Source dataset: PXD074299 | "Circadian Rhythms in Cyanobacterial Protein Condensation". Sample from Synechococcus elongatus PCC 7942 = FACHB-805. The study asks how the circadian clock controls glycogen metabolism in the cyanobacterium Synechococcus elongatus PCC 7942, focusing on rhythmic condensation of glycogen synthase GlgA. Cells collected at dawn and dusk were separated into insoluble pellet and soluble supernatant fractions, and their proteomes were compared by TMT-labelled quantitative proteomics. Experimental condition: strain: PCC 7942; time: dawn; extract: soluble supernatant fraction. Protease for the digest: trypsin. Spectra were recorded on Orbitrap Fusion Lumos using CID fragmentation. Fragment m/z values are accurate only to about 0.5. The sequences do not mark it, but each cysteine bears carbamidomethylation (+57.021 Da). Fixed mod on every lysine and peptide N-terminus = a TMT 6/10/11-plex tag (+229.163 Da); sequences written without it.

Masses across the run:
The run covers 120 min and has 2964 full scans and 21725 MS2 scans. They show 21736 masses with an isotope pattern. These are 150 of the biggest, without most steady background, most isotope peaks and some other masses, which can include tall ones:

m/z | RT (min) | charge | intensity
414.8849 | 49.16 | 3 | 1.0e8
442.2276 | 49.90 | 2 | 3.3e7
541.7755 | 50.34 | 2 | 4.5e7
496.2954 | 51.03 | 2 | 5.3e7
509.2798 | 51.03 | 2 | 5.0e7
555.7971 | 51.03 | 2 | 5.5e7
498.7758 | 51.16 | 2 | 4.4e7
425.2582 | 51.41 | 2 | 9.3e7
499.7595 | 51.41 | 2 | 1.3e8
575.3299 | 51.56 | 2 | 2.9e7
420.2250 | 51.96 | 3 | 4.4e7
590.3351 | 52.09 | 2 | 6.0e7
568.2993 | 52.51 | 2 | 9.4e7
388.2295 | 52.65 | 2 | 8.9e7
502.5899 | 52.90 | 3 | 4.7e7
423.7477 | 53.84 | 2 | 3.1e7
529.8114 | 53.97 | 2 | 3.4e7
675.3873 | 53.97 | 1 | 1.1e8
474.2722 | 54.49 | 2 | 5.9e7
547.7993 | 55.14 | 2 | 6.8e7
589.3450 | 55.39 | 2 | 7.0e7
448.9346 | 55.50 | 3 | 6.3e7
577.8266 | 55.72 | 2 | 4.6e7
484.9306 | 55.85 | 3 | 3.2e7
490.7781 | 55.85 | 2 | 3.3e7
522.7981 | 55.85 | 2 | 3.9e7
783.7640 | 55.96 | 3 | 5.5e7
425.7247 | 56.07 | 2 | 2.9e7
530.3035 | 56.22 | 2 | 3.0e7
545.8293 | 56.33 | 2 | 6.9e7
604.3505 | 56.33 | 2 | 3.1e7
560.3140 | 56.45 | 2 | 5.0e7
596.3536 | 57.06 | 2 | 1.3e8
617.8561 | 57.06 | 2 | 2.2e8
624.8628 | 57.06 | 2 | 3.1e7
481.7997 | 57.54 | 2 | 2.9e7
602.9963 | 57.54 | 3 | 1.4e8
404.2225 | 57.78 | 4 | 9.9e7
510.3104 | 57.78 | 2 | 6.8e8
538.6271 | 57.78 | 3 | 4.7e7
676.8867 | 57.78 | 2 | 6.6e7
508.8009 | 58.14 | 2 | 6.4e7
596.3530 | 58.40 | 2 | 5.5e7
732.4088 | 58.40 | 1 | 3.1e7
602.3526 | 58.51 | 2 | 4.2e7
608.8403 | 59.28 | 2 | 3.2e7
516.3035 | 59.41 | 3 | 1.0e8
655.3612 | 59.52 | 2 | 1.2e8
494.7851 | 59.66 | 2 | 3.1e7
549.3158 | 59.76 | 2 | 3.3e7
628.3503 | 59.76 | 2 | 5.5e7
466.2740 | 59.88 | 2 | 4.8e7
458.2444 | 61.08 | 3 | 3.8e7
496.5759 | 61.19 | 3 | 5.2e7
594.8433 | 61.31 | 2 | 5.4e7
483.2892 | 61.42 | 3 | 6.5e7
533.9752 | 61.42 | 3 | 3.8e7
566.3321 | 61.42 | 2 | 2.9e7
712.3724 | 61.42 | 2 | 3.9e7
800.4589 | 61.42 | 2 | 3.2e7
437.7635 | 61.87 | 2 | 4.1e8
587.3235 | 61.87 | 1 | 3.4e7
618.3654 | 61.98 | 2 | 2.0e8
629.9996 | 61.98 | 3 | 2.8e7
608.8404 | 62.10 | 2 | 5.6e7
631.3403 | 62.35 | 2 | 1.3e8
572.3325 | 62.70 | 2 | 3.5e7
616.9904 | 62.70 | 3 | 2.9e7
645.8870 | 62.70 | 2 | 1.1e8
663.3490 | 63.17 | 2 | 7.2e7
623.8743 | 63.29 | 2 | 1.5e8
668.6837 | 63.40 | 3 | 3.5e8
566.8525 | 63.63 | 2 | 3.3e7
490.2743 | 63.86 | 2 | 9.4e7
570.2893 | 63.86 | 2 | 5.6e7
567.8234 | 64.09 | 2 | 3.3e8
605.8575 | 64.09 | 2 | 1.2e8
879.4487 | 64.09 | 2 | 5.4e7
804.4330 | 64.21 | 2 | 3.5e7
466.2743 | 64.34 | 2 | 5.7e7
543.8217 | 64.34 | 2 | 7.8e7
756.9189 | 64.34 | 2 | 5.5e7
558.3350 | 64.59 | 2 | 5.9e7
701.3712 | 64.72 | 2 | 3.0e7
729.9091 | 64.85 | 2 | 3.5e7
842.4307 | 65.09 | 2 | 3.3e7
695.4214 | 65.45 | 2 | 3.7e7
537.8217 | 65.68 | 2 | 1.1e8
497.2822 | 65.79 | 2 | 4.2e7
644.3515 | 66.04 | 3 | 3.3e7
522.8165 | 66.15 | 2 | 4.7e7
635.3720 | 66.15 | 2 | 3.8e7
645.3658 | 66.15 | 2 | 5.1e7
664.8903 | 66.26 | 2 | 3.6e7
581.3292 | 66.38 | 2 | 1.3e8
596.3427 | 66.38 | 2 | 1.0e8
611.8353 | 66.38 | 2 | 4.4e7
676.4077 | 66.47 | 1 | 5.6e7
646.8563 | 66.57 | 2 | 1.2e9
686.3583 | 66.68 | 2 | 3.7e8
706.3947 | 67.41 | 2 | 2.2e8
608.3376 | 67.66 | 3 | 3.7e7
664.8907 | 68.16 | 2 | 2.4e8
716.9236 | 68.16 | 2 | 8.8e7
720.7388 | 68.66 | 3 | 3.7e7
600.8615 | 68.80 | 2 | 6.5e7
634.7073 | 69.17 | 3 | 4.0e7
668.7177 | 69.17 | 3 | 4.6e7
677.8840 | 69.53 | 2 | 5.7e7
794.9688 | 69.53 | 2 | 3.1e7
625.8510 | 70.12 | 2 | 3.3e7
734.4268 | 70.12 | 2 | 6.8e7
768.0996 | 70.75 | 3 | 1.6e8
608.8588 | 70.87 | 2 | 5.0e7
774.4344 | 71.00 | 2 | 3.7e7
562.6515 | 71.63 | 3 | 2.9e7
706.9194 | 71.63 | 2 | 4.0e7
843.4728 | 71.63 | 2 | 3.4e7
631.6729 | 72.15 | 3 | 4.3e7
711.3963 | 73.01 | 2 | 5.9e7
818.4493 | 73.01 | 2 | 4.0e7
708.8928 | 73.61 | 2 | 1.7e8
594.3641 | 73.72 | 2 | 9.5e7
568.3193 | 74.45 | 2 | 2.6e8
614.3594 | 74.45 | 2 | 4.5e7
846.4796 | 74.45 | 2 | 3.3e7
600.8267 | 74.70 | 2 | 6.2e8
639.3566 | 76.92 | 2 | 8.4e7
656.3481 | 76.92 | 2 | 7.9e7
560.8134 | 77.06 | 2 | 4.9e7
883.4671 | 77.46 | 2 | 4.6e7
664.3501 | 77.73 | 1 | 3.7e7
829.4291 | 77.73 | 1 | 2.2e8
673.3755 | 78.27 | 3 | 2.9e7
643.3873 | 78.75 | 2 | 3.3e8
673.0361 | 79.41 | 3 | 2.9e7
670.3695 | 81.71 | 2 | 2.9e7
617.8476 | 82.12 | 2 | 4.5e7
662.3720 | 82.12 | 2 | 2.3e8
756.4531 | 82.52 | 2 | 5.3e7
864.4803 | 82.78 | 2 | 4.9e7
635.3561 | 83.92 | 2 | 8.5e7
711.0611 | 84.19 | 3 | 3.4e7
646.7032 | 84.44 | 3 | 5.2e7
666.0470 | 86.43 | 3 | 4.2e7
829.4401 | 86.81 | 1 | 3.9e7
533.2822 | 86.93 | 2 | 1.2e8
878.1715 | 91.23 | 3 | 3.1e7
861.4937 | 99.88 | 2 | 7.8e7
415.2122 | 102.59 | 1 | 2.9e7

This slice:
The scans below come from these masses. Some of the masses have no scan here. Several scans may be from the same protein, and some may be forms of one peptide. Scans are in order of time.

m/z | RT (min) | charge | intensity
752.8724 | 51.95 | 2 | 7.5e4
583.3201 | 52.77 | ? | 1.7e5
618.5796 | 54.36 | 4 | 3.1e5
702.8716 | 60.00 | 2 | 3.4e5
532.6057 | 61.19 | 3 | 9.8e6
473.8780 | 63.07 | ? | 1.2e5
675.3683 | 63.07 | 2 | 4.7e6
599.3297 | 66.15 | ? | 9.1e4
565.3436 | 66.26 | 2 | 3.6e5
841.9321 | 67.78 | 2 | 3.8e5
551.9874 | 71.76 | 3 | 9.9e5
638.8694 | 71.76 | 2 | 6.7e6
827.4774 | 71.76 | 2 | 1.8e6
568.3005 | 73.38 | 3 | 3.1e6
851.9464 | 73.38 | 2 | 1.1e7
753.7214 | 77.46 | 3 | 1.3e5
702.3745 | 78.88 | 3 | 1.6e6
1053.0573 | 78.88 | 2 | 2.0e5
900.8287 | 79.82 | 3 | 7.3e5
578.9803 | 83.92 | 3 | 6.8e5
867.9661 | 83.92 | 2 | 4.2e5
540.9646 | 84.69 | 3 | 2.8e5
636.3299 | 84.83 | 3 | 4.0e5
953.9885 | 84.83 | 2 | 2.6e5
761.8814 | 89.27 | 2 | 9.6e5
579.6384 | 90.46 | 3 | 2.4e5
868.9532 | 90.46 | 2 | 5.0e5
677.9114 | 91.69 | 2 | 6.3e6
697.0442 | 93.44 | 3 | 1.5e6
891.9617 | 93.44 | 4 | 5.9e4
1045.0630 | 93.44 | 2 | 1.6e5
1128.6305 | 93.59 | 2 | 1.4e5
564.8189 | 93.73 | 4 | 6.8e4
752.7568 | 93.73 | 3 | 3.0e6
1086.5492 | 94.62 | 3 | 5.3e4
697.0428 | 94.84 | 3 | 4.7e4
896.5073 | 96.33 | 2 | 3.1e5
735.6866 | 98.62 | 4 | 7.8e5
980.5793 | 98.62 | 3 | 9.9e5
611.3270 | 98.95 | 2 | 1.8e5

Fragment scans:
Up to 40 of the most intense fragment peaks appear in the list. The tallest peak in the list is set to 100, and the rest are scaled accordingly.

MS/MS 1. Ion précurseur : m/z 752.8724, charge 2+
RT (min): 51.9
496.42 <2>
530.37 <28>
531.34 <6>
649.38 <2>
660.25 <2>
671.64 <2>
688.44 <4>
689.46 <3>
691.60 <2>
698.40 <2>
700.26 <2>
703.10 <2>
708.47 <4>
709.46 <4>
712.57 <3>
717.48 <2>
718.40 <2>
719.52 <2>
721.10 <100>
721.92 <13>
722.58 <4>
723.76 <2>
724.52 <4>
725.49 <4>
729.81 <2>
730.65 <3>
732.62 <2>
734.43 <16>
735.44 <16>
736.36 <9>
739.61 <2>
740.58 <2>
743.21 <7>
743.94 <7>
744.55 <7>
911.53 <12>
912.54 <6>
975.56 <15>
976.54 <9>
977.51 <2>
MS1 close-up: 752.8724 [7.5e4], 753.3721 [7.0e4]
Candidates:
- NADPAM[Oxidation]AAQSQR, probability 35%
Protein: Uncharacterized protein (Synpcc7942_0519, Q31QW8), if the peptide is right
Peak identities: y9+ at 975.56, b3+ at 530.37, parent-H2O++ at 743.94, b3+ isotope at 531.34, y9+ isotope at 976.54

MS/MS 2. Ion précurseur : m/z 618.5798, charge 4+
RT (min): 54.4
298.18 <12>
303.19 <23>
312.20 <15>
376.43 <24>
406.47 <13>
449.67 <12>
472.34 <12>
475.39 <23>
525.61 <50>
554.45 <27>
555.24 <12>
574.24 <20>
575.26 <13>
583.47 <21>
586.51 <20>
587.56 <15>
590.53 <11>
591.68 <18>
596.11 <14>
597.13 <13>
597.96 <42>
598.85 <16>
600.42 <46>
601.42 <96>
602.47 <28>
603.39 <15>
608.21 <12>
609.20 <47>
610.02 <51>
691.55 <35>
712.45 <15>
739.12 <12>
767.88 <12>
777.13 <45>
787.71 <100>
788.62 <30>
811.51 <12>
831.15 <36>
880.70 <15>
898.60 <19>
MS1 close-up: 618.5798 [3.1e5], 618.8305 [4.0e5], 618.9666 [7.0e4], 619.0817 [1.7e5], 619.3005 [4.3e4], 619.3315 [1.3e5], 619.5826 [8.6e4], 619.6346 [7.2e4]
Candidates:
- QAATPLSPGQRPTPQPSTDHR, probability 90%
Protein: Uncharacterized protein (Synpcc7942_0581, Q31QQ6)
Peak identities: y2+ at 312.20, y6+ at 712.45, y13++ at 739.12, y14++ at 787.71, y14+++ at 525.61, y15++ at 831.15, y15+++ at 554.45, b4+ at 601.42, b6+ at 811.51, b7+ at 898.60, b13++ at 767.88, b4-H2O+ at 583.47, a3+ at 472.34, b15++ or b7-H2O+ at 880.70, b4+ isotope at 602.47

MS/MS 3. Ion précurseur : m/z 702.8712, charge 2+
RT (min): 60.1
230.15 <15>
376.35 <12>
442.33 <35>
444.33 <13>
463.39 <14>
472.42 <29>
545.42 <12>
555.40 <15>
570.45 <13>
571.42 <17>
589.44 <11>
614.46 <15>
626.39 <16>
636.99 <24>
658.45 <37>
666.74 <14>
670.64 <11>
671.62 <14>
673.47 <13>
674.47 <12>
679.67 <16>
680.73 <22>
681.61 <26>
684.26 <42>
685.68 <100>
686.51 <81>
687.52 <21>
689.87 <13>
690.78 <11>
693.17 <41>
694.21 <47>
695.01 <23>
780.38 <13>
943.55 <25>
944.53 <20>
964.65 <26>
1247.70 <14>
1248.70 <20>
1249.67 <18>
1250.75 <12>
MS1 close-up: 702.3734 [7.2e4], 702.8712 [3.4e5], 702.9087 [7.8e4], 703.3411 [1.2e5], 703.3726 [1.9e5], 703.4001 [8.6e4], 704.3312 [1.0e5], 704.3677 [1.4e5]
Candidates:
- TMPATEQELR, probability 90%
Protein: Uncharacterized protein (Synpcc7942_0547, Q31QU0)
Peak identities: y4+ at 545.42, y8+ at 943.55, y8++ at 472.42, y8-H2O++ at 463.39, b2-H2O+ at 444.33, parent-H2O++ at 694.21

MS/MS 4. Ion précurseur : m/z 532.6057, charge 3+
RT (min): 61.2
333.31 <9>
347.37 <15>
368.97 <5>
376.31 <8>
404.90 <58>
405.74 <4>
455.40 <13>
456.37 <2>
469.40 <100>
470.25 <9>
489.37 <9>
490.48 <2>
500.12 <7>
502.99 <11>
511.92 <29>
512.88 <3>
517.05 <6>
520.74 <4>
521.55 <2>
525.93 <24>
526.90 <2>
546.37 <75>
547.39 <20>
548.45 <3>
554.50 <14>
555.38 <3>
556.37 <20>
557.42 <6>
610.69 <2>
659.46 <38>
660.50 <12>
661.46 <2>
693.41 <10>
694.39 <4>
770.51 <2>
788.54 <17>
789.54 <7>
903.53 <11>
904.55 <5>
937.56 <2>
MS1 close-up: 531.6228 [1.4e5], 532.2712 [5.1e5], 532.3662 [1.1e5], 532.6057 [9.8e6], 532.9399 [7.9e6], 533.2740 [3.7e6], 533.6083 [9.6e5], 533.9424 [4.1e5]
Candidates:
- YYHDEIGLNSR, probability 99%
Protein: Pleiotropic regulatory protein-like (Synpcc7942_0071, Q31S66)
Peak identities: y3+ at 376.31, y4+ at 489.37, y5+ at 546.37, y6+ at 659.46, y7+ at 788.54, y8+ at 903.53, y9++ at 520.74, b2+ at 556.37, b3+ at 693.41, b3++ at 347.37, b4++ at 404.90, b5+ at 937.56, b5++ at 469.40, b6++ at 525.93, b7++ at 554.50, y7-H2O+ at 770.51, y9-H2O++ at 511.92, y4+ isotope at 490.48, y5+ isotope at 547.39, b2+ isotope at 557.42, y6+ isotope at 660.50, b3+ isotope at 694.39, y7+ isotope at 789.54, y8+ isotope at 904.55

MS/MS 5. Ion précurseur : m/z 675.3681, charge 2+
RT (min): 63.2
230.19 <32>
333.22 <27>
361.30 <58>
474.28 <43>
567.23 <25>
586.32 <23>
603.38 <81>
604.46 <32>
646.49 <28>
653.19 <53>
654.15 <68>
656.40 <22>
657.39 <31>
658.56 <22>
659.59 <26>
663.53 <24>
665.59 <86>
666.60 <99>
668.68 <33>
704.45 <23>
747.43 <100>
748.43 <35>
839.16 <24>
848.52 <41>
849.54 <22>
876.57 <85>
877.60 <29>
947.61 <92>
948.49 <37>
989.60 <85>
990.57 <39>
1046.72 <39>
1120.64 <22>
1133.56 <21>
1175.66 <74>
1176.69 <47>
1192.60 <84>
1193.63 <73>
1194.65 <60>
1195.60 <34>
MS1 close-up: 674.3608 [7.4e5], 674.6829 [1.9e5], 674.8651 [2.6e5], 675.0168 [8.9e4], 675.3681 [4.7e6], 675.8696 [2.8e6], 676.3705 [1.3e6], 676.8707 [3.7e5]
Candidates:
- MIETSGVVER, probability 99%
Protein: Translation initiation factor IF-1 (SEB0016, Q935Y0)
Peak identities: y6+ at 646.49, y7+ at 747.43, y8+ at 876.57, y9+ at 989.60, b1+ at 361.30, b2+ at 474.28, b3+ at 603.38, b4+ at 704.45, b6+ at 848.52, b7+ at 947.61, b8+ at 1046.72, b9+ at 1175.66, a1+ at 333.22, parent-H2O++ at 666.60, b3+ isotope at 604.46, y7+ isotope at 748.43, b6+ isotope at 849.54, y8+ isotope at 877.60, b7+ isotope at 948.49, y9+ isotope at 990.57, b9+ isotope at 1176.69

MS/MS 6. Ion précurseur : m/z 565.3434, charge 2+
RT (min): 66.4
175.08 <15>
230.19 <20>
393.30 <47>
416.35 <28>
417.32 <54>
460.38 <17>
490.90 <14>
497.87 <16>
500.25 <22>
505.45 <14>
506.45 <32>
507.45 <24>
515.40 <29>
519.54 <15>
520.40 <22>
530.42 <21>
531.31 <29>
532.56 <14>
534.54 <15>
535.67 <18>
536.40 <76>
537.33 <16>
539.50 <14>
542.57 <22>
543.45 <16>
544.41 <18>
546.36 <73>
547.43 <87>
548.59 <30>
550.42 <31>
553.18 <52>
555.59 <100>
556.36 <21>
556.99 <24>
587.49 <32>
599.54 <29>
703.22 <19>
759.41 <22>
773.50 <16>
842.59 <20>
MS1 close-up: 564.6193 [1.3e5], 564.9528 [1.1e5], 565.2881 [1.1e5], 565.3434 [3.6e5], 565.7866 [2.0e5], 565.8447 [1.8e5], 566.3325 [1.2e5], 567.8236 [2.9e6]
Candidates: no peptide assigned

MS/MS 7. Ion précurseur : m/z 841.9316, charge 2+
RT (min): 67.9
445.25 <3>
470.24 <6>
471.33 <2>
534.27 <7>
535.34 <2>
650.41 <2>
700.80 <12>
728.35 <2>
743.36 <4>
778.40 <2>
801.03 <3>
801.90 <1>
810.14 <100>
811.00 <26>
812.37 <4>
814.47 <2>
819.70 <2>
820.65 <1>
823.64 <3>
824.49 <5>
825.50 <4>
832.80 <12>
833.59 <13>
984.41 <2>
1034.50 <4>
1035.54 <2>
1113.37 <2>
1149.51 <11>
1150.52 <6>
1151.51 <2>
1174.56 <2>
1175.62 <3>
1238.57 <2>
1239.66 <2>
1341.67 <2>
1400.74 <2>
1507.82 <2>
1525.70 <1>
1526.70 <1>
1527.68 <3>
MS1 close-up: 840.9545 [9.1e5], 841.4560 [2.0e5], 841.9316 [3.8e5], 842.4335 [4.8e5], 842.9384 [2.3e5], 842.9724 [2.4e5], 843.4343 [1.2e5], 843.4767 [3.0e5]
Candidates:
- SQPTYVEDLM[Oxidation]VR, probability 25%
Protein: Uncharacterized protein (Synpcc7942_0519, Q31QW8), if the peptide is right
Peak identities: y4+ at 534.27, y10+ at 1238.57, b2+ at 445.25, b7+ at 1034.50, b8+ at 1149.51, parent-H2O++ at 832.80, y4+ isotope at 535.34, b7+ isotope at 1035.54, b8+ isotope at 1150.52, y10+ isotope at 1239.66

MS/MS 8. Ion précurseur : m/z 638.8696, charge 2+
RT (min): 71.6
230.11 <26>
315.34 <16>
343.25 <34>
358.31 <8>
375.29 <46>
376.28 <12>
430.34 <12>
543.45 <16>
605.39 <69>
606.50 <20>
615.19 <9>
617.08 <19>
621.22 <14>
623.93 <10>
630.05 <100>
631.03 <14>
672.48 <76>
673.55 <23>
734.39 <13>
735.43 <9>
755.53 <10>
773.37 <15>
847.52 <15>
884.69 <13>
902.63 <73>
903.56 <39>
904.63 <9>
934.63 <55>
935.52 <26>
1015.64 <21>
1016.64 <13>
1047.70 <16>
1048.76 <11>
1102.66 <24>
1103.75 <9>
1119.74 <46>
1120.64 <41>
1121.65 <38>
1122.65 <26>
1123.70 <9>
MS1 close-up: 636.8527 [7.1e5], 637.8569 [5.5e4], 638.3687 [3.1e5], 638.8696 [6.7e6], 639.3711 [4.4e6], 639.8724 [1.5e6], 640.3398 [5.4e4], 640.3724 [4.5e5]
Candidates:
- LSLETELSR, probability 99%
Protein: Uncharacterized protein (Synpcc7942_0581, Q31QQ6)
Peak identities: y3+ at 375.29, y5+ at 605.39, y6+ at 734.39, y7+ at 847.52, y8+ at 934.63, b1+ at 343.25, b2+ at 430.34, b3+ at 543.45, b4+ at 672.48, b5+ at 773.37, b6+ at 902.63, b7+ at 1015.64, b8+ at 1102.66, y3-NH3+ at 358.31, b5-H2O+ at 755.53, a1+ at 315.34, parent-H2O++ at 630.05, y3+ isotope at 376.28, y5+ isotope at 606.50, b4+ isotope at 673.55, b6+ isotope at 903.56, y8+ isotope at 935.52, b7+ isotope at 1016.64, b8+ isotope at 1103.75

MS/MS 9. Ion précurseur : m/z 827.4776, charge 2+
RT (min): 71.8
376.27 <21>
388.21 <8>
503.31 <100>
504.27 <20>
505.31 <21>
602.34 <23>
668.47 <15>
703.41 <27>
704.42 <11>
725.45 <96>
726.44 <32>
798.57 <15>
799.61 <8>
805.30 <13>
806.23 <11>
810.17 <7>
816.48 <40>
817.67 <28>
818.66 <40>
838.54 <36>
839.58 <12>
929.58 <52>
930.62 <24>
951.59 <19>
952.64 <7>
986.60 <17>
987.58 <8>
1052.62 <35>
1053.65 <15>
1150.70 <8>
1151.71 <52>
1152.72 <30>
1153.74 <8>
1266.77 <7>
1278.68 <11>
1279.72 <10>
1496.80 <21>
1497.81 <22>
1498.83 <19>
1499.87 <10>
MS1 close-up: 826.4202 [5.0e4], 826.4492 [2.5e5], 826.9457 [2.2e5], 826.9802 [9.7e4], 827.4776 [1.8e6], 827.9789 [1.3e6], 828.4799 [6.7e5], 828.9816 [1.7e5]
Candidates:
- SADVTLIGYEK, probability 99%
Protein: Carboxysome assembly protein CcmO (ccmO, P46205)
Peak identities: y1+ at 376.27, y2+ at 505.31, y3+ at 668.47, y4+ at 725.45, y5+ at 838.54, y6+ at 951.59, y7+ at 1052.62, y8+ at 1151.71, y9+ at 1266.77, b2+ at 388.21, b3+ at 503.31, b4+ at 602.34, b5+ at 703.41, b6+ at 816.48, b7+ at 929.58, b8+ at 986.60, b10+ at 1278.68, b6-H2O+ at 798.57, parent-H2O++ at 818.66, b3+ isotope at 504.27, b5+ isotope at 704.42, y4+ isotope at 726.44, b6-H2O+ isotope at 799.61, y5+ isotope at 839.58, b7+ isotope at 930.62, y6+ isotope at 952.64, b8+ isotope at 987.58, y7+ isotope at 1053.65, y8+ isotope at 1152.72, b10+ isotope at 1279.72

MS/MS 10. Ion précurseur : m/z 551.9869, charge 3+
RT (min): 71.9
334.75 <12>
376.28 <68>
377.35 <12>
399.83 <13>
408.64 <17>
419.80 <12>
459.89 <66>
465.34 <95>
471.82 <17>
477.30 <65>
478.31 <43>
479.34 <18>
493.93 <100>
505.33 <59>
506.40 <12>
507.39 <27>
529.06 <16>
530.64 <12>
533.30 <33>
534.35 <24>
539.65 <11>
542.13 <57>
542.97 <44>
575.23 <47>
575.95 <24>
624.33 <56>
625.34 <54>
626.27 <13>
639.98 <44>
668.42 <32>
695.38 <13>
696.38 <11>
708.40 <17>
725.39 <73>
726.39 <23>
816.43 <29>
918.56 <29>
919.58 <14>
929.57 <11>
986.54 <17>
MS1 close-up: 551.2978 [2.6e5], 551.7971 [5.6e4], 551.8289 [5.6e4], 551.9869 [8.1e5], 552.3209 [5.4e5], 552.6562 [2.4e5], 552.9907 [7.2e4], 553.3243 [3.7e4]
The same neutral mass as scan 9, at another charge and at about the same time. Recurring here: scan 9's b6+, b7+, b8+, y1+, y2+, y3+ and y4+.
Candidates:
- SADVTLIGYEK, probability 99%
Protein: Carboxysome assembly protein CcmO (ccmO, P46205)
Peak identities: y1+ at 376.28, y2+ at 505.33, y3+ at 668.42, y3++ at 334.75, y4+ at 725.39, y5++ at 419.80, b6+ at 816.43, b6++ at 408.64, b7+ at 929.57, b7++ at 465.34, b8+ at 986.54, b8++ at 493.93, b9++ at 575.23, b10++ at 639.98, y4-NH3+ at 708.40, b6-H2O++ at 399.83, y1+ isotope at 377.35, y2+ isotope at 506.40, y4+ isotope at 726.39

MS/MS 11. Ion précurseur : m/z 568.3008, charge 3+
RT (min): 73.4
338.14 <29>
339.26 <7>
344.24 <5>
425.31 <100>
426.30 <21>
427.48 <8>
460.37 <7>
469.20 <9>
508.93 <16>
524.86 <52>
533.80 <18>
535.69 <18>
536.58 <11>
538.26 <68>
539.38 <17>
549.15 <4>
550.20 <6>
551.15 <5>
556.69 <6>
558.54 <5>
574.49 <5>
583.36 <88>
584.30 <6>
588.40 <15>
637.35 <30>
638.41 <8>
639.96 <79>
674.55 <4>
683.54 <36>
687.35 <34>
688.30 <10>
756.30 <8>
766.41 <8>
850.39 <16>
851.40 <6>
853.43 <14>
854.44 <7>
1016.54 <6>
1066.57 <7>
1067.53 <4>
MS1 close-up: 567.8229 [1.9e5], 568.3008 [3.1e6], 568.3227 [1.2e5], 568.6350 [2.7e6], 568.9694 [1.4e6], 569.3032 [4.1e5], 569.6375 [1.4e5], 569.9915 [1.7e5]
Candidates:
- ETQVYSEVLSYR, probability 99%
Protein: GMP synthase [glutamine-hydrolyzing] (guaA, Q5N2F8)
Peak identities: y2+ at 338.14, y3+ at 425.31, y4+ at 538.26, y5+ at 637.35, y6+ at 766.41, y7+ at 853.43, y8+ at 1016.54, y8++ at 508.93, y9++ at 558.54, b3+ at 588.40, b4+ at 687.35, b5+ at 850.39, b6++ at 469.20, b7+ at 1066.57, b7++ at 533.80, b8++ at 583.36, b9++ at 639.96, b10++ at 683.54, b7-H2O++ at 524.86, y3+ isotope at 426.30, y4+ isotope at 539.38, y5+ isotope at 638.41, b4+ isotope at 688.30, b5+ isotope at 851.40, y7+ isotope at 854.44, b7+ isotope at 1067.53

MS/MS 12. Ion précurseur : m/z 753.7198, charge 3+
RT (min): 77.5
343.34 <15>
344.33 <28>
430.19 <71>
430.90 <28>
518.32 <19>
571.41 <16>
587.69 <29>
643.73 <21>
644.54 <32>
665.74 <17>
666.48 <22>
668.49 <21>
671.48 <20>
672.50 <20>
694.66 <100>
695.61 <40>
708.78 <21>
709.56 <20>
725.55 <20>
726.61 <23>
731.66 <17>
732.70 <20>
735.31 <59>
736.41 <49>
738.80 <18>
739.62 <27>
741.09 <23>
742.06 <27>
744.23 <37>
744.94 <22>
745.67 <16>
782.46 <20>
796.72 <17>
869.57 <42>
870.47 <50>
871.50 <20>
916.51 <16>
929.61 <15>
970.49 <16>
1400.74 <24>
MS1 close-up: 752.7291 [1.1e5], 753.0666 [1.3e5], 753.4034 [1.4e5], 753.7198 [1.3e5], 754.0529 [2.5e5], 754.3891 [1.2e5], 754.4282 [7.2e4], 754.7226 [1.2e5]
Candidates:
- RVSN[Deamidated]GDPFGGLFGGPPAGGNR, probability 85%
Protein: PDZ/DHR/GLGF (Synpcc7942_1101, Q31P88)
Peak identities: y6+ at 571.41, y7+ at 668.49, y8+ at 725.55, y9+ at 782.46, y15+ at 1400.74, b4++ at 344.33, b5+ at 744.23, b6++ at 430.19, b11++ at 665.74, b12++ at 739.62, b14++ at 796.72

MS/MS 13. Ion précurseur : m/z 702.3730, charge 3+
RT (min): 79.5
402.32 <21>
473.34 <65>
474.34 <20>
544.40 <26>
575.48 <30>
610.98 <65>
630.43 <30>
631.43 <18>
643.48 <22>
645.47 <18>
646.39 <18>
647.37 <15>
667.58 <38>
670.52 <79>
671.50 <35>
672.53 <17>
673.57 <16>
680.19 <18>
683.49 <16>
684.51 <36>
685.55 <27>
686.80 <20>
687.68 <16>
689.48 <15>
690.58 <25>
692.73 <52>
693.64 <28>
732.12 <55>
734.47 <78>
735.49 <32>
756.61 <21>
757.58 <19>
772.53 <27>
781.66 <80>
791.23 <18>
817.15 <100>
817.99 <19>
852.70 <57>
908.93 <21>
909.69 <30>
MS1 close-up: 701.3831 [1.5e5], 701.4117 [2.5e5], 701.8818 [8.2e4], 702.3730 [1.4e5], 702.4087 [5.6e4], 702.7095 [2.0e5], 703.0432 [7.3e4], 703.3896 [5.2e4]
Candidates:
- TLQTEM[Oxidation]EAALEVAALNR, probability 90%
Protein: GMP synthase [glutamine-hydrolyzing] (guaA, Q5N2F8)
Peak identities: y3+ at 402.32, y4+ at 473.34, y5+ at 544.40, y6+ at 643.48, y7+ at 772.53, b8++ at 575.48, b9++ at 610.98, b10++ at 667.58, b11++ at 732.12, b12++ at 781.66, b13++ at 817.15, b14++ at 852.70, a4+ at 645.47, y4+ isotope at 474.34

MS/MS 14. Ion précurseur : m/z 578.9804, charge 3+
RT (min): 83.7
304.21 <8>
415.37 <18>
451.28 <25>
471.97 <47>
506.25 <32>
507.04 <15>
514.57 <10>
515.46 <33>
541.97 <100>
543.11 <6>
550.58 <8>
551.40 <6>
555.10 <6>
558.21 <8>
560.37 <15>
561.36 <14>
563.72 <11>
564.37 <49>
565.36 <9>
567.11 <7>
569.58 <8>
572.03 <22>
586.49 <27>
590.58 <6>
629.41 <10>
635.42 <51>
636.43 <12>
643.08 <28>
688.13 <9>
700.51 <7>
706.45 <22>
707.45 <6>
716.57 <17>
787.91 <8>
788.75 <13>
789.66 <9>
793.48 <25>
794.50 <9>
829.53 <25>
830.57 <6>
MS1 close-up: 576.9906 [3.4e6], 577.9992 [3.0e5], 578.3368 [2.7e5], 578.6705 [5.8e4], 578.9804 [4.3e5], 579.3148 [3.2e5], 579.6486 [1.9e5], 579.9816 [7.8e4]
Candidates:
- TGGIAAELSAAIM[Oxidation]ER, probability 99%
Protein: Pyruvate/2-oxoglutarate dehydrogenase complex dehydrogenase (E1) component (Synpcc7942_0143, Q31RZ4)
Peak identities: y2+ at 304.21, y3+ at 451.28, y4+ at 564.37, y5+ at 635.42, y6+ at 706.45, y7+ at 793.48, b5+ at 629.41, b6+ at 700.51, b7+ at 829.53, b7++ at 415.37, b8++ at 471.97, b9++ at 515.46, b11++ at 586.49, b12++ at 643.08, b13++ at 716.57, b9-H2O++ at 506.25, b10-H2O++ at 541.97, y4+ isotope at 565.36, y5+ isotope at 636.43, y7+ isotope at 794.50, b7+ isotope at 830.57

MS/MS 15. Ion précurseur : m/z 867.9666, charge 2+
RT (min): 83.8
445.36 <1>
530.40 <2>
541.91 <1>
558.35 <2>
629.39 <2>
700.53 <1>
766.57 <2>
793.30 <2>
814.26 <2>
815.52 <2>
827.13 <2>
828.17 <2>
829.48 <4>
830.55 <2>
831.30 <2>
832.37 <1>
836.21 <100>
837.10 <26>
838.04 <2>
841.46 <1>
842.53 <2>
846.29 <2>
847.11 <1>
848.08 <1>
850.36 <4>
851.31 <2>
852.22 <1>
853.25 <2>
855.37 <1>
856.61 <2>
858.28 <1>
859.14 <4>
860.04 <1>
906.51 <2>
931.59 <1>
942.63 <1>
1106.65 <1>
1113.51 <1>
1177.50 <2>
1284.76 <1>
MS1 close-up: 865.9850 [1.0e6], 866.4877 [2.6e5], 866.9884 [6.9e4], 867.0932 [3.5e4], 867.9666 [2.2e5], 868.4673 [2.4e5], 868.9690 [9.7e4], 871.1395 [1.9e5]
Candidates:
- TGGIAAELSAAIM[Oxidation]ER, probability 90%
Protein: Pyruvate/2-oxoglutarate dehydrogenase complex dehydrogenase (E1) component (Synpcc7942_0143, Q31RZ4)
Peak identities: y8+ at 906.51, y11+ at 1177.50, b4+ at 558.35, b5+ at 629.39, b7+ at 829.48, b12+ at 1284.76, parent-H2O++ at 859.14, b7+ isotope at 830.55

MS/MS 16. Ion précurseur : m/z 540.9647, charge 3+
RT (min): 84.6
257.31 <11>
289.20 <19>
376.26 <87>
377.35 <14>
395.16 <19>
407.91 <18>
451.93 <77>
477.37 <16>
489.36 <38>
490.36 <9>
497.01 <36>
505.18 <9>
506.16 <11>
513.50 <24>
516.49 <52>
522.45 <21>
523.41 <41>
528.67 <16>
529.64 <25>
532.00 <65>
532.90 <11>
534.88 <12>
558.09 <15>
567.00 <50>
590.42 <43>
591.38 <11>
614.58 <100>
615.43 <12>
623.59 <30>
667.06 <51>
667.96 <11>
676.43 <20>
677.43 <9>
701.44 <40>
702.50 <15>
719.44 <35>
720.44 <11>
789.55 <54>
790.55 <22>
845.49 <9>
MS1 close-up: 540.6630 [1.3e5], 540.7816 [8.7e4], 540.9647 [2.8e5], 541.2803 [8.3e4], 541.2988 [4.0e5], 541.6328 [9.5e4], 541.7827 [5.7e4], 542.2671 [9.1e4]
Candidates:
- APYDLLETISNR, probability 99%
Protein: GMP synthase [glutamine-hydrolyzing] (guaA, Q5N2F8)
Peak identities: y2+ at 289.20, y3+ at 376.26, y4+ at 489.36, y5+ at 590.42, y6+ at 719.44, b4+ at 676.43, b5+ at 789.55, b6++ at 451.93, b7++ at 516.49, b8++ at 567.00, b9++ at 623.59, b10++ at 667.06, y7-H2O++ at 407.91, b8-H2O++ at 558.09, b9-H2O++ at 614.58, y3+ isotope at 377.35, y4+ isotope at 490.36, y5+ isotope at 591.38, b4+ isotope at 677.43, y6+ isotope at 720.44, b5+ isotope at 790.55

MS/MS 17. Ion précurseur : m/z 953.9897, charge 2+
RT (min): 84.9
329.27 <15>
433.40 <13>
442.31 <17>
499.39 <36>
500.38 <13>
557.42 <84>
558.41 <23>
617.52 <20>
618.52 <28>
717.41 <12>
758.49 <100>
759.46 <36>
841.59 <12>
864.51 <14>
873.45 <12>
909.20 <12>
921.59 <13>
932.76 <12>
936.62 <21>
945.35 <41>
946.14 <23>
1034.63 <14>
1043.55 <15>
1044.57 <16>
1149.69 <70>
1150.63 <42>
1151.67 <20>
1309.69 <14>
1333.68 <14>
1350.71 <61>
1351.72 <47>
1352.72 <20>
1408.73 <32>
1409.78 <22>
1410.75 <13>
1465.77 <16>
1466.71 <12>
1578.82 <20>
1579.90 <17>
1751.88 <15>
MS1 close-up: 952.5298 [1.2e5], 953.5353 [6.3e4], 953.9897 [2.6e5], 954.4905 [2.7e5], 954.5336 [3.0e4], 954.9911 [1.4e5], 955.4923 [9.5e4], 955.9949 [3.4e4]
Candidates:
- VLDCFGLDCVPLNR, probability 99%
Protein: Flavin prenyltransferase UbiX (ubiX, Q31LX9)
Peak identities: y4+ at 499.39, y6+ at 758.49, y7+ at 873.45, y9+ at 1043.55, y11+ at 1350.71, y12+ at 1465.77, y13+ at 1578.82, b1+ at 329.27, b2+ at 442.31, b3+ at 557.42, b4+ at 717.41, b5+ at 864.51, b6+ at 921.59, b7+ at 1034.63, b8+ at 1149.69, b9+ at 1309.69, b10+ at 1408.73, y11-NH3+ at 1333.68, parent-H2O++ at 945.35, y4+ isotope at 500.38, b3+ isotope at 558.41, y6+ isotope at 759.46, b8+ isotope at 1150.63, y11+ isotope at 1351.72, b10+ isotope at 1409.78, y12+ isotope at 1466.71, y13+ isotope at 1579.90

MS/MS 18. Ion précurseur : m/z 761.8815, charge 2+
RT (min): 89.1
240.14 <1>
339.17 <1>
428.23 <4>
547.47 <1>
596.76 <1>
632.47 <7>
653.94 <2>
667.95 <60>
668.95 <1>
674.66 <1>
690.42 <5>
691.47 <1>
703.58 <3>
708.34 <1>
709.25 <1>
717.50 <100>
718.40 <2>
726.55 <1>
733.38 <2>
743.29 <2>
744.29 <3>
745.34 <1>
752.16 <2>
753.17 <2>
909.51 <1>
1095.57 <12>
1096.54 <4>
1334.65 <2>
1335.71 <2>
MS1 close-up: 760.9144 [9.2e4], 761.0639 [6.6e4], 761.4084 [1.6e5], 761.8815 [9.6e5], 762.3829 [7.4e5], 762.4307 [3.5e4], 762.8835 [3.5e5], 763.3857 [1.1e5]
Candidates:
- GFLSDCWPAAVA, probability 90%
Protein: Bile acid beta-glucosidase (Synpcc7942_0854, Q31PY5)
Peak identities: y5+ at 428.23, b6+ at 909.51, b7+ at 1095.57, b10+ at 1334.65, b7+ isotope at 1096.54, b10+ isotope at 1335.71

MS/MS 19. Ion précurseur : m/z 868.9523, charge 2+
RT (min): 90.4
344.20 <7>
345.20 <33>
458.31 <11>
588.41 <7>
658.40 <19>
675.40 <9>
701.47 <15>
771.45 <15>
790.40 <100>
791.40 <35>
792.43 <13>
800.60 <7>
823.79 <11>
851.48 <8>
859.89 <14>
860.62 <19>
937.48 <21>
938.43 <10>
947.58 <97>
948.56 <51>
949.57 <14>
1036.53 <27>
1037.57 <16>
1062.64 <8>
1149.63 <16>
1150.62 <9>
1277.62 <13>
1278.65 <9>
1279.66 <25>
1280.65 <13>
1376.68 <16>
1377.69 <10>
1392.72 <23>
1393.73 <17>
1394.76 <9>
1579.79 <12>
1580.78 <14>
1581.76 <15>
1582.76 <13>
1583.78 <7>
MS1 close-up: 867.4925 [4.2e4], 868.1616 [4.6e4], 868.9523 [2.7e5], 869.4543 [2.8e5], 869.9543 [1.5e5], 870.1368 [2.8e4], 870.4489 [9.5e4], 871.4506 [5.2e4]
Candidates:
- DLGCDFVLQVWR, probability 99%
Protein: Bile acid beta-glucosidase (Synpcc7942_0854, Q31PY5)
Peak identities: y4+ at 588.41, y5+ at 701.47, y6+ at 800.60, y7+ at 947.58, y8+ at 1062.64, y10+ at 1279.66, y11+ at 1392.72, b1+ at 345.20, b2+ at 458.31, b4+ at 675.40, b5+ at 790.40, b6+ at 937.48, b7+ at 1036.53, b8+ at 1149.63, b9+ at 1277.62, b10+ at 1376.68, y2-NH3+ at 344.20, parent-H2O++ at 859.89, b5+ isotope at 791.40, b6+ isotope at 938.43, y7+ isotope at 948.56, b7+ isotope at 1037.57, b8+ isotope at 1150.62, b9+ isotope at 1278.65, y10+ isotope at 1280.65, b10+ isotope at 1377.69, y11+ isotope at 1393.73

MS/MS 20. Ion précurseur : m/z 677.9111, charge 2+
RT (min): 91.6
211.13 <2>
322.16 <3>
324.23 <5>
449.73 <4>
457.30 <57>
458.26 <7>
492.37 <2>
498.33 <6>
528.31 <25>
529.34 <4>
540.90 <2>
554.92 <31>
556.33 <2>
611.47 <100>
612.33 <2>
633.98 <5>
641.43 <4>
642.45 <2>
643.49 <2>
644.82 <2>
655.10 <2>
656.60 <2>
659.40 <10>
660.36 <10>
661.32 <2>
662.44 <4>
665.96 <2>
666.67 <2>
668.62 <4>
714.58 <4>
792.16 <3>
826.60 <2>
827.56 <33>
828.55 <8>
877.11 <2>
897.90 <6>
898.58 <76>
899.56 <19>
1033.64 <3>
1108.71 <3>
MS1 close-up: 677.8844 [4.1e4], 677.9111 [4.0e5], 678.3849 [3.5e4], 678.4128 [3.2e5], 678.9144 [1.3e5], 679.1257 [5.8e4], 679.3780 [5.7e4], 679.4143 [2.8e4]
Candidates:
- AAIASAIAPLLD, probability 99%
Protein: Uncharacterized protein (Synpcc7942_0519, Q31QW8)
Peak identities: y4+ at 457.30, y5+ at 528.31, y6+ at 641.43, b4+ at 556.33, b6+ at 714.58, b7+ at 827.56, b8+ at 898.58, b10+ at 1108.71, y4+ isotope at 458.26, y5+ isotope at 529.34, b7+ isotope at 828.55, b8+ isotope at 899.56

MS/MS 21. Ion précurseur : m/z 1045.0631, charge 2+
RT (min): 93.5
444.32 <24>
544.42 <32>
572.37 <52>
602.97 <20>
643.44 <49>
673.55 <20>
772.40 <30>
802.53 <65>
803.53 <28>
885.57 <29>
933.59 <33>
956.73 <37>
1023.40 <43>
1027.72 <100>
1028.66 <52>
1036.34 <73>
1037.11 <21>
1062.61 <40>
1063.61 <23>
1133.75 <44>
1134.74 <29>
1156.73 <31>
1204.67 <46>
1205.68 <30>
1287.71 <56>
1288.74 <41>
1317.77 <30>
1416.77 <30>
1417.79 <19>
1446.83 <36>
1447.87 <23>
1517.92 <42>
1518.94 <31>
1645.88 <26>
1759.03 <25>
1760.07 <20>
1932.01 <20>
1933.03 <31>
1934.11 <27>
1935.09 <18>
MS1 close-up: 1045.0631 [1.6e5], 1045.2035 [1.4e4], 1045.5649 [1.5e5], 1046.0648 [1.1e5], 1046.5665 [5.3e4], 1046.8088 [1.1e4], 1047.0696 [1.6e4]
Candidates:
- TLQTEMEAALEVAALNR, probability 99%
Protein: GMP synthase [glutamine-hydrolyzing] (guaA, Q5N2F8)
Peak identities: y6+ at 643.44, y7+ at 772.40, y8+ at 885.57, y9+ at 956.73, y10+ at 1027.72, y11+ at 1156.73, y12+ at 1287.71, y13+ at 1416.77, y14+ at 1517.92, y15+ at 1645.88, y16+ at 1759.03, b2+ at 444.32, b3+ at 572.37, b4+ at 673.55, b5+ at 802.53, b6+ at 933.59, b7+ at 1062.61, b8+ at 1133.75, b9+ at 1204.67, b10+ at 1317.77, b11+ at 1446.83, y5+ or a3+ at 544.42, parent-H2O++ at 1036.34, b5+ isotope at 803.53, y10+ isotope at 1028.66, b7+ isotope at 1063.61, b8+ isotope at 1134.74, b9+ isotope at 1205.68, y12+ isotope at 1288.74, y13+ isotope at 1417.79, b11+ isotope at 1447.87, y14+ isotope at 1518.94, y16+ isotope at 1760.07

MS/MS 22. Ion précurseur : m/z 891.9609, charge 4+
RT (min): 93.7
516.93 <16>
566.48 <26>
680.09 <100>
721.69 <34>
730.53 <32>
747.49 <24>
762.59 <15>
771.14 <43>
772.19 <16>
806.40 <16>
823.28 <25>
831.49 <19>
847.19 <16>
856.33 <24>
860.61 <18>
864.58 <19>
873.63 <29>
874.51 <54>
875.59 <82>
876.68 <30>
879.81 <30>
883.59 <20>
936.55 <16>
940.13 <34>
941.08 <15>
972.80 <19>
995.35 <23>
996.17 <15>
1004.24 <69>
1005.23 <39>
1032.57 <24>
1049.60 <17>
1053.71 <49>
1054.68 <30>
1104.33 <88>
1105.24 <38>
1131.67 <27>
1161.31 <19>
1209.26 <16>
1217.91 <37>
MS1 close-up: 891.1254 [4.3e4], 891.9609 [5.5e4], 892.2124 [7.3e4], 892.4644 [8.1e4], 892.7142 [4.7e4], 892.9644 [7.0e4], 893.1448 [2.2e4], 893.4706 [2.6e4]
Candidates:
- GPYTVLDGVNLTVQEGEFICVIGHSGCGK, probability 90%
Protein: Bicarbonate transport ATP-binding protein CmpD (cmpD, Q55108)
Peak identities: y6+ at 874.51, y13++ at 847.19, y14++ at 875.59, y15++ at 940.13, y16++ at 1004.24, y17++ at 1053.71, y18++ at 1104.33, y20++ at 1217.91, b5+ at 747.49, b6+ at 860.61, b8+ at 1032.57, b9++ at 566.48, b9+ or b19++ at 1131.67

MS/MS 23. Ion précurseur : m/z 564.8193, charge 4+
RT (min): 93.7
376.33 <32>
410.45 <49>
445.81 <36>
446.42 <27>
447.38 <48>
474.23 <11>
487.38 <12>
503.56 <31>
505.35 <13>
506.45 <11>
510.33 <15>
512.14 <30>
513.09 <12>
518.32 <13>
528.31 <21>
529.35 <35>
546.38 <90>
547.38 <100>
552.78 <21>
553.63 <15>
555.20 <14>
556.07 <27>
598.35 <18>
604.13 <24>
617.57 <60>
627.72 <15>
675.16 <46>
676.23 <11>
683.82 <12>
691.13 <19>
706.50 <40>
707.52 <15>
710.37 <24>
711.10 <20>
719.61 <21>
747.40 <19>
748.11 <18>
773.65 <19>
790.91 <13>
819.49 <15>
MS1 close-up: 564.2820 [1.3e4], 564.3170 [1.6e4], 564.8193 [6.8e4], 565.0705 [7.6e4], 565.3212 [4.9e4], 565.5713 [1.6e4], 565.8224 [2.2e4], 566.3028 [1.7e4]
Candidates:
- SELFIADEVFLSGTAAK, probability 99%
Protein: Branched-chain-amino-acid aminotransferase (ilvE, Q31PG0)
Peak identities: y1+ at 376.33, y2+ at 447.38, y3+ at 518.32, y12++ at 719.61, b4+ at 706.50, b9++ at 617.57, b10++ at 691.13, b11++ at 747.40, b12++ at 790.91, b5+ or b13++ at 819.49, b4+ isotope at 707.52

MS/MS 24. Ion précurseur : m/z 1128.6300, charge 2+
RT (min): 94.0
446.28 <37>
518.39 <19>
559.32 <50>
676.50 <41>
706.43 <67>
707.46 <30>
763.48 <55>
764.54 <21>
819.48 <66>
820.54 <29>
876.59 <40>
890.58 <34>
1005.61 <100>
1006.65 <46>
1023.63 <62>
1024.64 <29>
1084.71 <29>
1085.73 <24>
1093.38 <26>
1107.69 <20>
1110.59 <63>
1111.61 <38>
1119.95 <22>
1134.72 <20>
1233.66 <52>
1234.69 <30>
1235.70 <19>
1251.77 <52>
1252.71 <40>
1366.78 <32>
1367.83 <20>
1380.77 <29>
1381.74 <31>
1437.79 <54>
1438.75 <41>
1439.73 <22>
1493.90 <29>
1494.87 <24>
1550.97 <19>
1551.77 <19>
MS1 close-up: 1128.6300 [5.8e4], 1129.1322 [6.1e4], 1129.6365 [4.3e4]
Candidates:
- SELFIADEVFLSGTAAK, probability 99%
Protein: Branched-chain-amino-acid aminotransferase (ilvE, Q31PG0)
Peak identities: y3+ at 518.39, y5+ at 676.50, y6+ at 763.48, y7+ at 876.59, y8+ at 1023.63, y10+ at 1251.77, y11+ at 1366.78, y12+ at 1437.79, y13+ at 1550.97, b2+ at 446.28, b3+ at 559.32, b4+ at 706.43, b5+ at 819.48, b6+ at 890.58, b7+ at 1005.61, b8+ at 1134.72, b9+ at 1233.66, b10+ at 1380.77, b11+ at 1493.90, parent-H2O++ at 1119.95, b4+ isotope at 707.46, y6+ isotope at 764.54, b5+ isotope at 820.54, b7+ isotope at 1006.65, y8+ isotope at 1024.64, b9+ isotope at 1234.69, y10+ isotope at 1252.71, y11+ isotope at 1367.83, b10+ isotope at 1381.74, y12+ isotope at 1438.75, b11+ isotope at 1494.87, y13+ isotope at 1551.77

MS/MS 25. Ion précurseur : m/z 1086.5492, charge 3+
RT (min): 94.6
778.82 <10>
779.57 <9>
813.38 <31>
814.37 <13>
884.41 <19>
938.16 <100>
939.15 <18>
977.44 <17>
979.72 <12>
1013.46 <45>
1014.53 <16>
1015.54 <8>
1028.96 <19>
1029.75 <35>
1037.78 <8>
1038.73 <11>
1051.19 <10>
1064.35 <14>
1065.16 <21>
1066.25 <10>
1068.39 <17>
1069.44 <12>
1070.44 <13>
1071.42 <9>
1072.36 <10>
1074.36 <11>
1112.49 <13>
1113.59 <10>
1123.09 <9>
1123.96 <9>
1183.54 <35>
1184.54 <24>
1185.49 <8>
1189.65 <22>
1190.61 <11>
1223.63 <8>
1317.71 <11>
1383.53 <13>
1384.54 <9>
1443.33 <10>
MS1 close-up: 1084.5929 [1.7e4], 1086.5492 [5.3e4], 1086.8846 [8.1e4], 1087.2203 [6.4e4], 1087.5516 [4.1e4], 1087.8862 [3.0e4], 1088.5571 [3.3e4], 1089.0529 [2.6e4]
Candidates:
- TGSGLCTAIVQGTVSNVTVAVEAGM[Oxidation]YAAER, probability 90%
Protein: Carboxysome assembly protein CcmO (ccmO, P46205)
Peak identities: y7+ at 813.38, y8+ at 884.41, y9+ at 1013.46, y10+ at 1112.49, y11+ at 1183.54, b8+ at 977.44, b10+ at 1189.65, b11+ at 1317.71, b17++ at 938.16, b21++ at 1123.09, b23++ at 1223.63, b18-H2O++ at 979.72, y7+ isotope at 814.37, y9+ isotope at 1014.53, y10+ isotope at 1113.59, y11+ isotope at 1184.54, b10+ isotope at 1190.61

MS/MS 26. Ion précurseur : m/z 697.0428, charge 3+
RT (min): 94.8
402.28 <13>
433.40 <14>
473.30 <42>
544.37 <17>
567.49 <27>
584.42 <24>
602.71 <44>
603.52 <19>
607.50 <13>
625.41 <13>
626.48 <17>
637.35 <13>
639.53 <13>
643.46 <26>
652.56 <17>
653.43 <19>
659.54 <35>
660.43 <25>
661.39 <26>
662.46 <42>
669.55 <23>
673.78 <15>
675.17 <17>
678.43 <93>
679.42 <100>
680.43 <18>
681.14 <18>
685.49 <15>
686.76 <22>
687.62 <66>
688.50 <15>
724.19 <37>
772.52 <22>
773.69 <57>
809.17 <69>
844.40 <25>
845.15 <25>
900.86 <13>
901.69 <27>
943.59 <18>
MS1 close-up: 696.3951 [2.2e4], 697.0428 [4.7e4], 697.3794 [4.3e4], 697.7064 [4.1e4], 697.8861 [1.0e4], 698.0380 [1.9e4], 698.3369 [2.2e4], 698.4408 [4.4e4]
Relative to scan 13, the neutral mass is about 15.99 Da lighter. Recurring here: scan 13's y3+, y4+, y5+, y6+ and y7+. Moved by the same mass, divided by the ion's charge: that scan's b8++ to 567.49, b9++ to 602.71, b10++ to 659.54, b11++ to 724.19, b12++ to 773.69.
Candidates:
- TLQTEMEAALEVAALNR, probability 90%
Protein: GMP synthase [glutamine-hydrolyzing] (guaA, Q5N2F8)
Peak identities: y3+ at 402.28, y4+ at 473.30, y5+ at 544.37, y6+ at 643.46, y7+ at 772.52, b8++ at 567.49, b9++ at 602.71, b10++ at 659.54, b11++ at 724.19, b12++ at 773.69, b13++ at 809.17, b14++ at 844.40, y6-H2O+ at 625.41, y6-NH3+ at 626.48

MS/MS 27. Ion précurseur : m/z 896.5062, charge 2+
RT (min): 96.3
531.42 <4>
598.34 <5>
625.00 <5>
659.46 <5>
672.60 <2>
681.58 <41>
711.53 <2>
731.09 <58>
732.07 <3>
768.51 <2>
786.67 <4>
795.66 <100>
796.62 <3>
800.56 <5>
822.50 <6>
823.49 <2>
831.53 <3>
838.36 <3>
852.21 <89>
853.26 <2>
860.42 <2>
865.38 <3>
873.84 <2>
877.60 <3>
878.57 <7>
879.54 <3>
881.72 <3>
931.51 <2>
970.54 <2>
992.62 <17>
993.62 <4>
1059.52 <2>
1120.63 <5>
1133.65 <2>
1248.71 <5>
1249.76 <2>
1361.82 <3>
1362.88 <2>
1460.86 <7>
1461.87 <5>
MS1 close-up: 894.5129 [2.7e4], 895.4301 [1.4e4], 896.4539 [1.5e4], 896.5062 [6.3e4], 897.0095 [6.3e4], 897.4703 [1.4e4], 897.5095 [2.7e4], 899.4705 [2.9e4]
Candidates:
- TSLQYGIQQLVEIA, probability 90%
Protein: Protein serine/threonine phosphatase (Synpcc7942_1515, Q31N24)
Peak identities: y7+ at 800.56, y10+ at 1133.65, b3+ at 531.42, b4+ at 659.46, b5+ at 822.50, b6+ at 879.54, b7+ at 992.62, b8+ at 1120.63, b9+ at 1248.71, b10+ at 1361.82, b11+ at 1460.86, b5+ isotope at 823.49, b7+ isotope at 993.62, b9+ isotope at 1249.76, b10+ isotope at 1362.88

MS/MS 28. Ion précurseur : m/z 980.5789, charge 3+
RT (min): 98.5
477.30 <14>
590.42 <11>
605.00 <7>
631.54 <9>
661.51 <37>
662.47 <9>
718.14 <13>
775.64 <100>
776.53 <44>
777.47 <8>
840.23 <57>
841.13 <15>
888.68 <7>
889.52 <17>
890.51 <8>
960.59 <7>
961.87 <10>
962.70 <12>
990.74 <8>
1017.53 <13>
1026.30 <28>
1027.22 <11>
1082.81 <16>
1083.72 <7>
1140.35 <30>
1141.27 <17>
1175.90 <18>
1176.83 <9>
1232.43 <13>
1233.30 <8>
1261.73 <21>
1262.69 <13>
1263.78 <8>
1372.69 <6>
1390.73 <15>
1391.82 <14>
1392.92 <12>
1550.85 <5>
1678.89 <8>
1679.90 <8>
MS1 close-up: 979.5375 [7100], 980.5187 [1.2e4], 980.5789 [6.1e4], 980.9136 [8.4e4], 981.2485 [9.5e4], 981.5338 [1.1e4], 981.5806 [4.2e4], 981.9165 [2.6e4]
Candidates:
- ALSIRPEVLILDEPFGALDAITK, probability 99%
Protein: Bicarbonate transport ATP-binding protein CmpD (cmpD, Q55108) (or a close relative)
Peak identities: y2+ at 477.30, y3+ at 590.42, y4+ at 661.51, y6+ at 889.52, y7+ at 960.59, y8+ at 1017.53, y10+ at 1261.73, y10++ at 631.54, y11+ at 1390.73, b9++ at 605.00, b11++ at 718.14, b12++ at 775.64, b13+ at 1678.89, b13++ at 840.23, b14++ at 888.68, b15++ at 961.87, b16++ at 990.74, b17++ at 1026.30, b18++ at 1082.81, b19++ at 1140.35, b20++ at 1175.90, b21++ at 1232.43, y11-H2O+ at 1372.69, y4+ isotope at 662.47, y6+ isotope at 890.51, y10+ isotope at 1262.69, y11+ isotope at 1391.82, b13+ isotope at 1679.90

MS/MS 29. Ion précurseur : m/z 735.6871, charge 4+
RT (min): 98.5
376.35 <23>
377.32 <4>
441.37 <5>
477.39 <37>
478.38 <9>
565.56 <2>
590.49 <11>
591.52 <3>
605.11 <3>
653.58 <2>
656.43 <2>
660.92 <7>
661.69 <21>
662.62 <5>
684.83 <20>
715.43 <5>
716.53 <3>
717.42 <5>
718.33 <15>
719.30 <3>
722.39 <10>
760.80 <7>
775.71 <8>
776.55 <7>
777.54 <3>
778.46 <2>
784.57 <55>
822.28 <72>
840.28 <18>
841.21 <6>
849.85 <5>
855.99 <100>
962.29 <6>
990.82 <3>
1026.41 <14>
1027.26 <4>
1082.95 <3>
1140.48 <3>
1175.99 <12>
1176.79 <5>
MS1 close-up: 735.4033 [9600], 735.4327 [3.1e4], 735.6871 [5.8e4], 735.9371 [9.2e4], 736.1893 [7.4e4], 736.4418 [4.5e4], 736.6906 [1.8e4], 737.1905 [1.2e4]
Same neutral mass as scan 28, at another charge and at about the same time. The peaks in common include scan 28's b12++, b13++, b15++, b16++, b17++, b20++, y2+ and y3+.
Candidates:
- ALSIRPEVLILDEPFGALDAITK, probability 99%
Protein: Bicarbonate transport ATP-binding protein CmpD (cmpD, Q55108) (or a close relative)
Peak identities: y1+ at 376.35, y2+ at 477.39, y3+ at 590.49, b9++ at 605.11, b11++ at 718.33, b12++ at 775.71, b13++ at 840.28, b15++ at 962.29, b16++ at 990.82, b17++ at 1026.41, b20++ at 1175.99, b10++ or y4+ at 661.69, y1+ isotope at 377.32, y2+ isotope at 478.38, y3+ isotope at 591.52

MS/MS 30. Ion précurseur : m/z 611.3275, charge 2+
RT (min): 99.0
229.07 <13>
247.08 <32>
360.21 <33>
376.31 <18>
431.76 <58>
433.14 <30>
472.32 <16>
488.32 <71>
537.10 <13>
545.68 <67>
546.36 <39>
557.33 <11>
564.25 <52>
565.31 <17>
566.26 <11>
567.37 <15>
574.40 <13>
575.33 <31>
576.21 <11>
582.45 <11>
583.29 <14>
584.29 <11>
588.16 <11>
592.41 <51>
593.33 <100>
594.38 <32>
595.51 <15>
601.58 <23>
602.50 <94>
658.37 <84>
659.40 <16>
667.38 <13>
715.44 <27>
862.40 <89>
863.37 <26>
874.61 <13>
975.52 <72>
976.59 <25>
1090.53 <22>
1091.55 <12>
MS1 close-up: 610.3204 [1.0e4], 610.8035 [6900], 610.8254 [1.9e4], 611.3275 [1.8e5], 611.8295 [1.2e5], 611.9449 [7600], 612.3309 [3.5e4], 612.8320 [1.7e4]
Candidates:
- NAGWGFLDL, probability 99%
Protein: Photosystem II assembly protein Ycf48 (ycf48, Q31P11)
Peak identities: y2+ at 247.08, y3+ at 360.21, y5+ at 564.25, b3+ at 472.32, b4+ at 658.37, b5+ at 715.44, b6+ at 862.40, b7+ at 975.52, b8+ at 1090.53, y2-H2O+ at 229.07, parent-H2O++ at 602.50, y5+ isotope at 565.31, b4+ isotope at 659.40, b6+ isotope at 863.37, b7+ isotope at 976.59, b8+ isotope at 1091.55

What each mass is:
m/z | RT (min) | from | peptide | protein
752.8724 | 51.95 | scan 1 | NADPAM[Oxidation]AAQSQR (only a guess) | Uncharacterized protein (Q31QW8), if the peptide is right
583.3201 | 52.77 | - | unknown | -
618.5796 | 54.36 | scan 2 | QAATPLSPGQRPTPQPSTDHR | Uncharacterized protein (Q31QQ6)
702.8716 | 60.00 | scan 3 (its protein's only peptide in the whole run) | TMPATEQELR | Uncharacterized protein (Q31QU0) (rests on one peptide)
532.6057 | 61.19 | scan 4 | YYHDEIGLNSR | Pleiotropic regulatory protein-like (Q31S66)
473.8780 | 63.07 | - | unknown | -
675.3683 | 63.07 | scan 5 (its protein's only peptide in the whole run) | MIETSGVVER | Translation initiation factor IF-1 (Q935Y0) (rests on one peptide)
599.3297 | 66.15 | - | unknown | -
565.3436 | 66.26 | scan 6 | unknown | -
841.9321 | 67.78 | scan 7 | SQPTYVEDLM[Oxidation]VR (only a guess) | Uncharacterized protein (Q31QW8), if the peptide is right
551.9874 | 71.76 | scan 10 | SADVTLIGYEK | ccmO
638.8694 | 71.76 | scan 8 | LSLETELSR | Uncharacterized protein (Q31QQ6)
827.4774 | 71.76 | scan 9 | SADVTLIGYEK | ccmO
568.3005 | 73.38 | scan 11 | ETQVYSEVLSYR | guaA
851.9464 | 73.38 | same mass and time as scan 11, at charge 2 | ETQVYSEVLSYR | guaA
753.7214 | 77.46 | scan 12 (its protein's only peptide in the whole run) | RVSN[Deamidated]GDPFGGLFGGPPAGGNR | PDZ/DHR/GLGF (Q31P88) (rests on one peptide)
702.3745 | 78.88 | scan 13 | TLQTEM[Oxidation]EAALEVAALNR | guaA
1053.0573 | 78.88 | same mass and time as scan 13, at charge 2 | TLQTEM[Oxidation]EAALEVAALNR | guaA
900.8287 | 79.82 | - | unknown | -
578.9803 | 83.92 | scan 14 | TGGIAAELSAAIM[Oxidation]ER | Pyruvate/2-oxoglutarate dehydrogenase complex dehydrogenase (E1) component (Q31RZ4)
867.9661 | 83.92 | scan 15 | TGGIAAELSAAIM[Oxidation]ER | Pyruvate/2-oxoglutarate dehydrogenase complex dehydrogenase (E1) component (Q31RZ4)
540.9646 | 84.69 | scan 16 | APYDLLETISNR | guaA
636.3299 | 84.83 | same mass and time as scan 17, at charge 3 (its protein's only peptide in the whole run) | VLDCFGLDCVPLNR | ubiX (rests on one peptide)
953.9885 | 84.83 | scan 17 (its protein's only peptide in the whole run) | VLDCFGLDCVPLNR | ubiX (rests on one peptide)
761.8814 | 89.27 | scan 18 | GFLSDCWPAAVA | Bile acid beta-glucosidase (Q31PY5)
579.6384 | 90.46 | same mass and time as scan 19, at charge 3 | DLGCDFVLQVWR | Bile acid beta-glucosidase (Q31PY5)
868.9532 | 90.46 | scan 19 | DLGCDFVLQVWR | Bile acid beta-glucosidase (Q31PY5)
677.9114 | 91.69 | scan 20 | AAIASAIAPLLD | Uncharacterized protein (Q31QW8)
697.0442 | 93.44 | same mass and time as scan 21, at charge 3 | TLQTEMEAALEVAALNR | guaA
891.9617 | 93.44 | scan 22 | GPYTVLDGVNLTVQEGEFICVIGHSGCGK | cmpD
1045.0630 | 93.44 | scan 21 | TLQTEMEAALEVAALNR | guaA
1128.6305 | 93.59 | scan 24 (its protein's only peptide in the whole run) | SELFIADEVFLSGTAAK | ilvE (rests on one peptide)
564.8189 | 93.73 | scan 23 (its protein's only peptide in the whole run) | SELFIADEVFLSGTAAK | ilvE (rests on one peptide)
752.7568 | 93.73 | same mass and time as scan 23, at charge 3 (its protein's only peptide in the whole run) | SELFIADEVFLSGTAAK | ilvE (rests on one peptide)
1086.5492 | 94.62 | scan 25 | TGSGLCTAIVQGTVSNVTVAVEAGM[Oxidation]YAAER | ccmO
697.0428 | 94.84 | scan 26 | TLQTEMEAALEVAALNR | guaA
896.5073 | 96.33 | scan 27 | TSLQYGIQQLVEIA | Protein serine/threonine phosphatase (Q31N24)
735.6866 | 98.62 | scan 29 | ALSIRPEVLILDEPFGALDAITK | cmpD (or a close relative)
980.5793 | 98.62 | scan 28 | ALSIRPEVLILDEPFGALDAITK | cmpD (or a close relative)
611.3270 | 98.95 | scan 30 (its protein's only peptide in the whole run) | NAGWGFLDL | ycf48 (rests on one peptide)

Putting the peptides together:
- Scans 2 and 8: 2 peptides of Uncharacterized protein (Synpcc7942_0581, Q31QQ6). These scans cover residues 38-58 and 94-102 of its 115 residues.
- Scans 9, 10 and 25: 2 peptides of Carboxysome assembly protein CcmO (ccmO, P46205). These scans cover residues 38-48 and 153-182 of its 276 residues.
- Scans 11, 13, 16, 21 and 26: 3 peptides of GMP synthase [glutamine-hydrolyzing] (guaA, Q5N2F8). These scans cover residues 2-18, 40-51 and 497-508 of its 534 residues.
- Scans 18 and 19: 2 peptides of Bile acid beta-glucosidase (Synpcc7942_0854, Q31PY5). These scans cover residues 517-528 and 539-550 of its 798 residues.
- Scans 22, 28 and 29: 2 peptides of Bicarbonate transport ATP-binding protein CmpD (cmpD, Q55108). These scans cover residues 35-63 and 167-189 of its 278 residues. 1 of the peptides could also come from a close relative.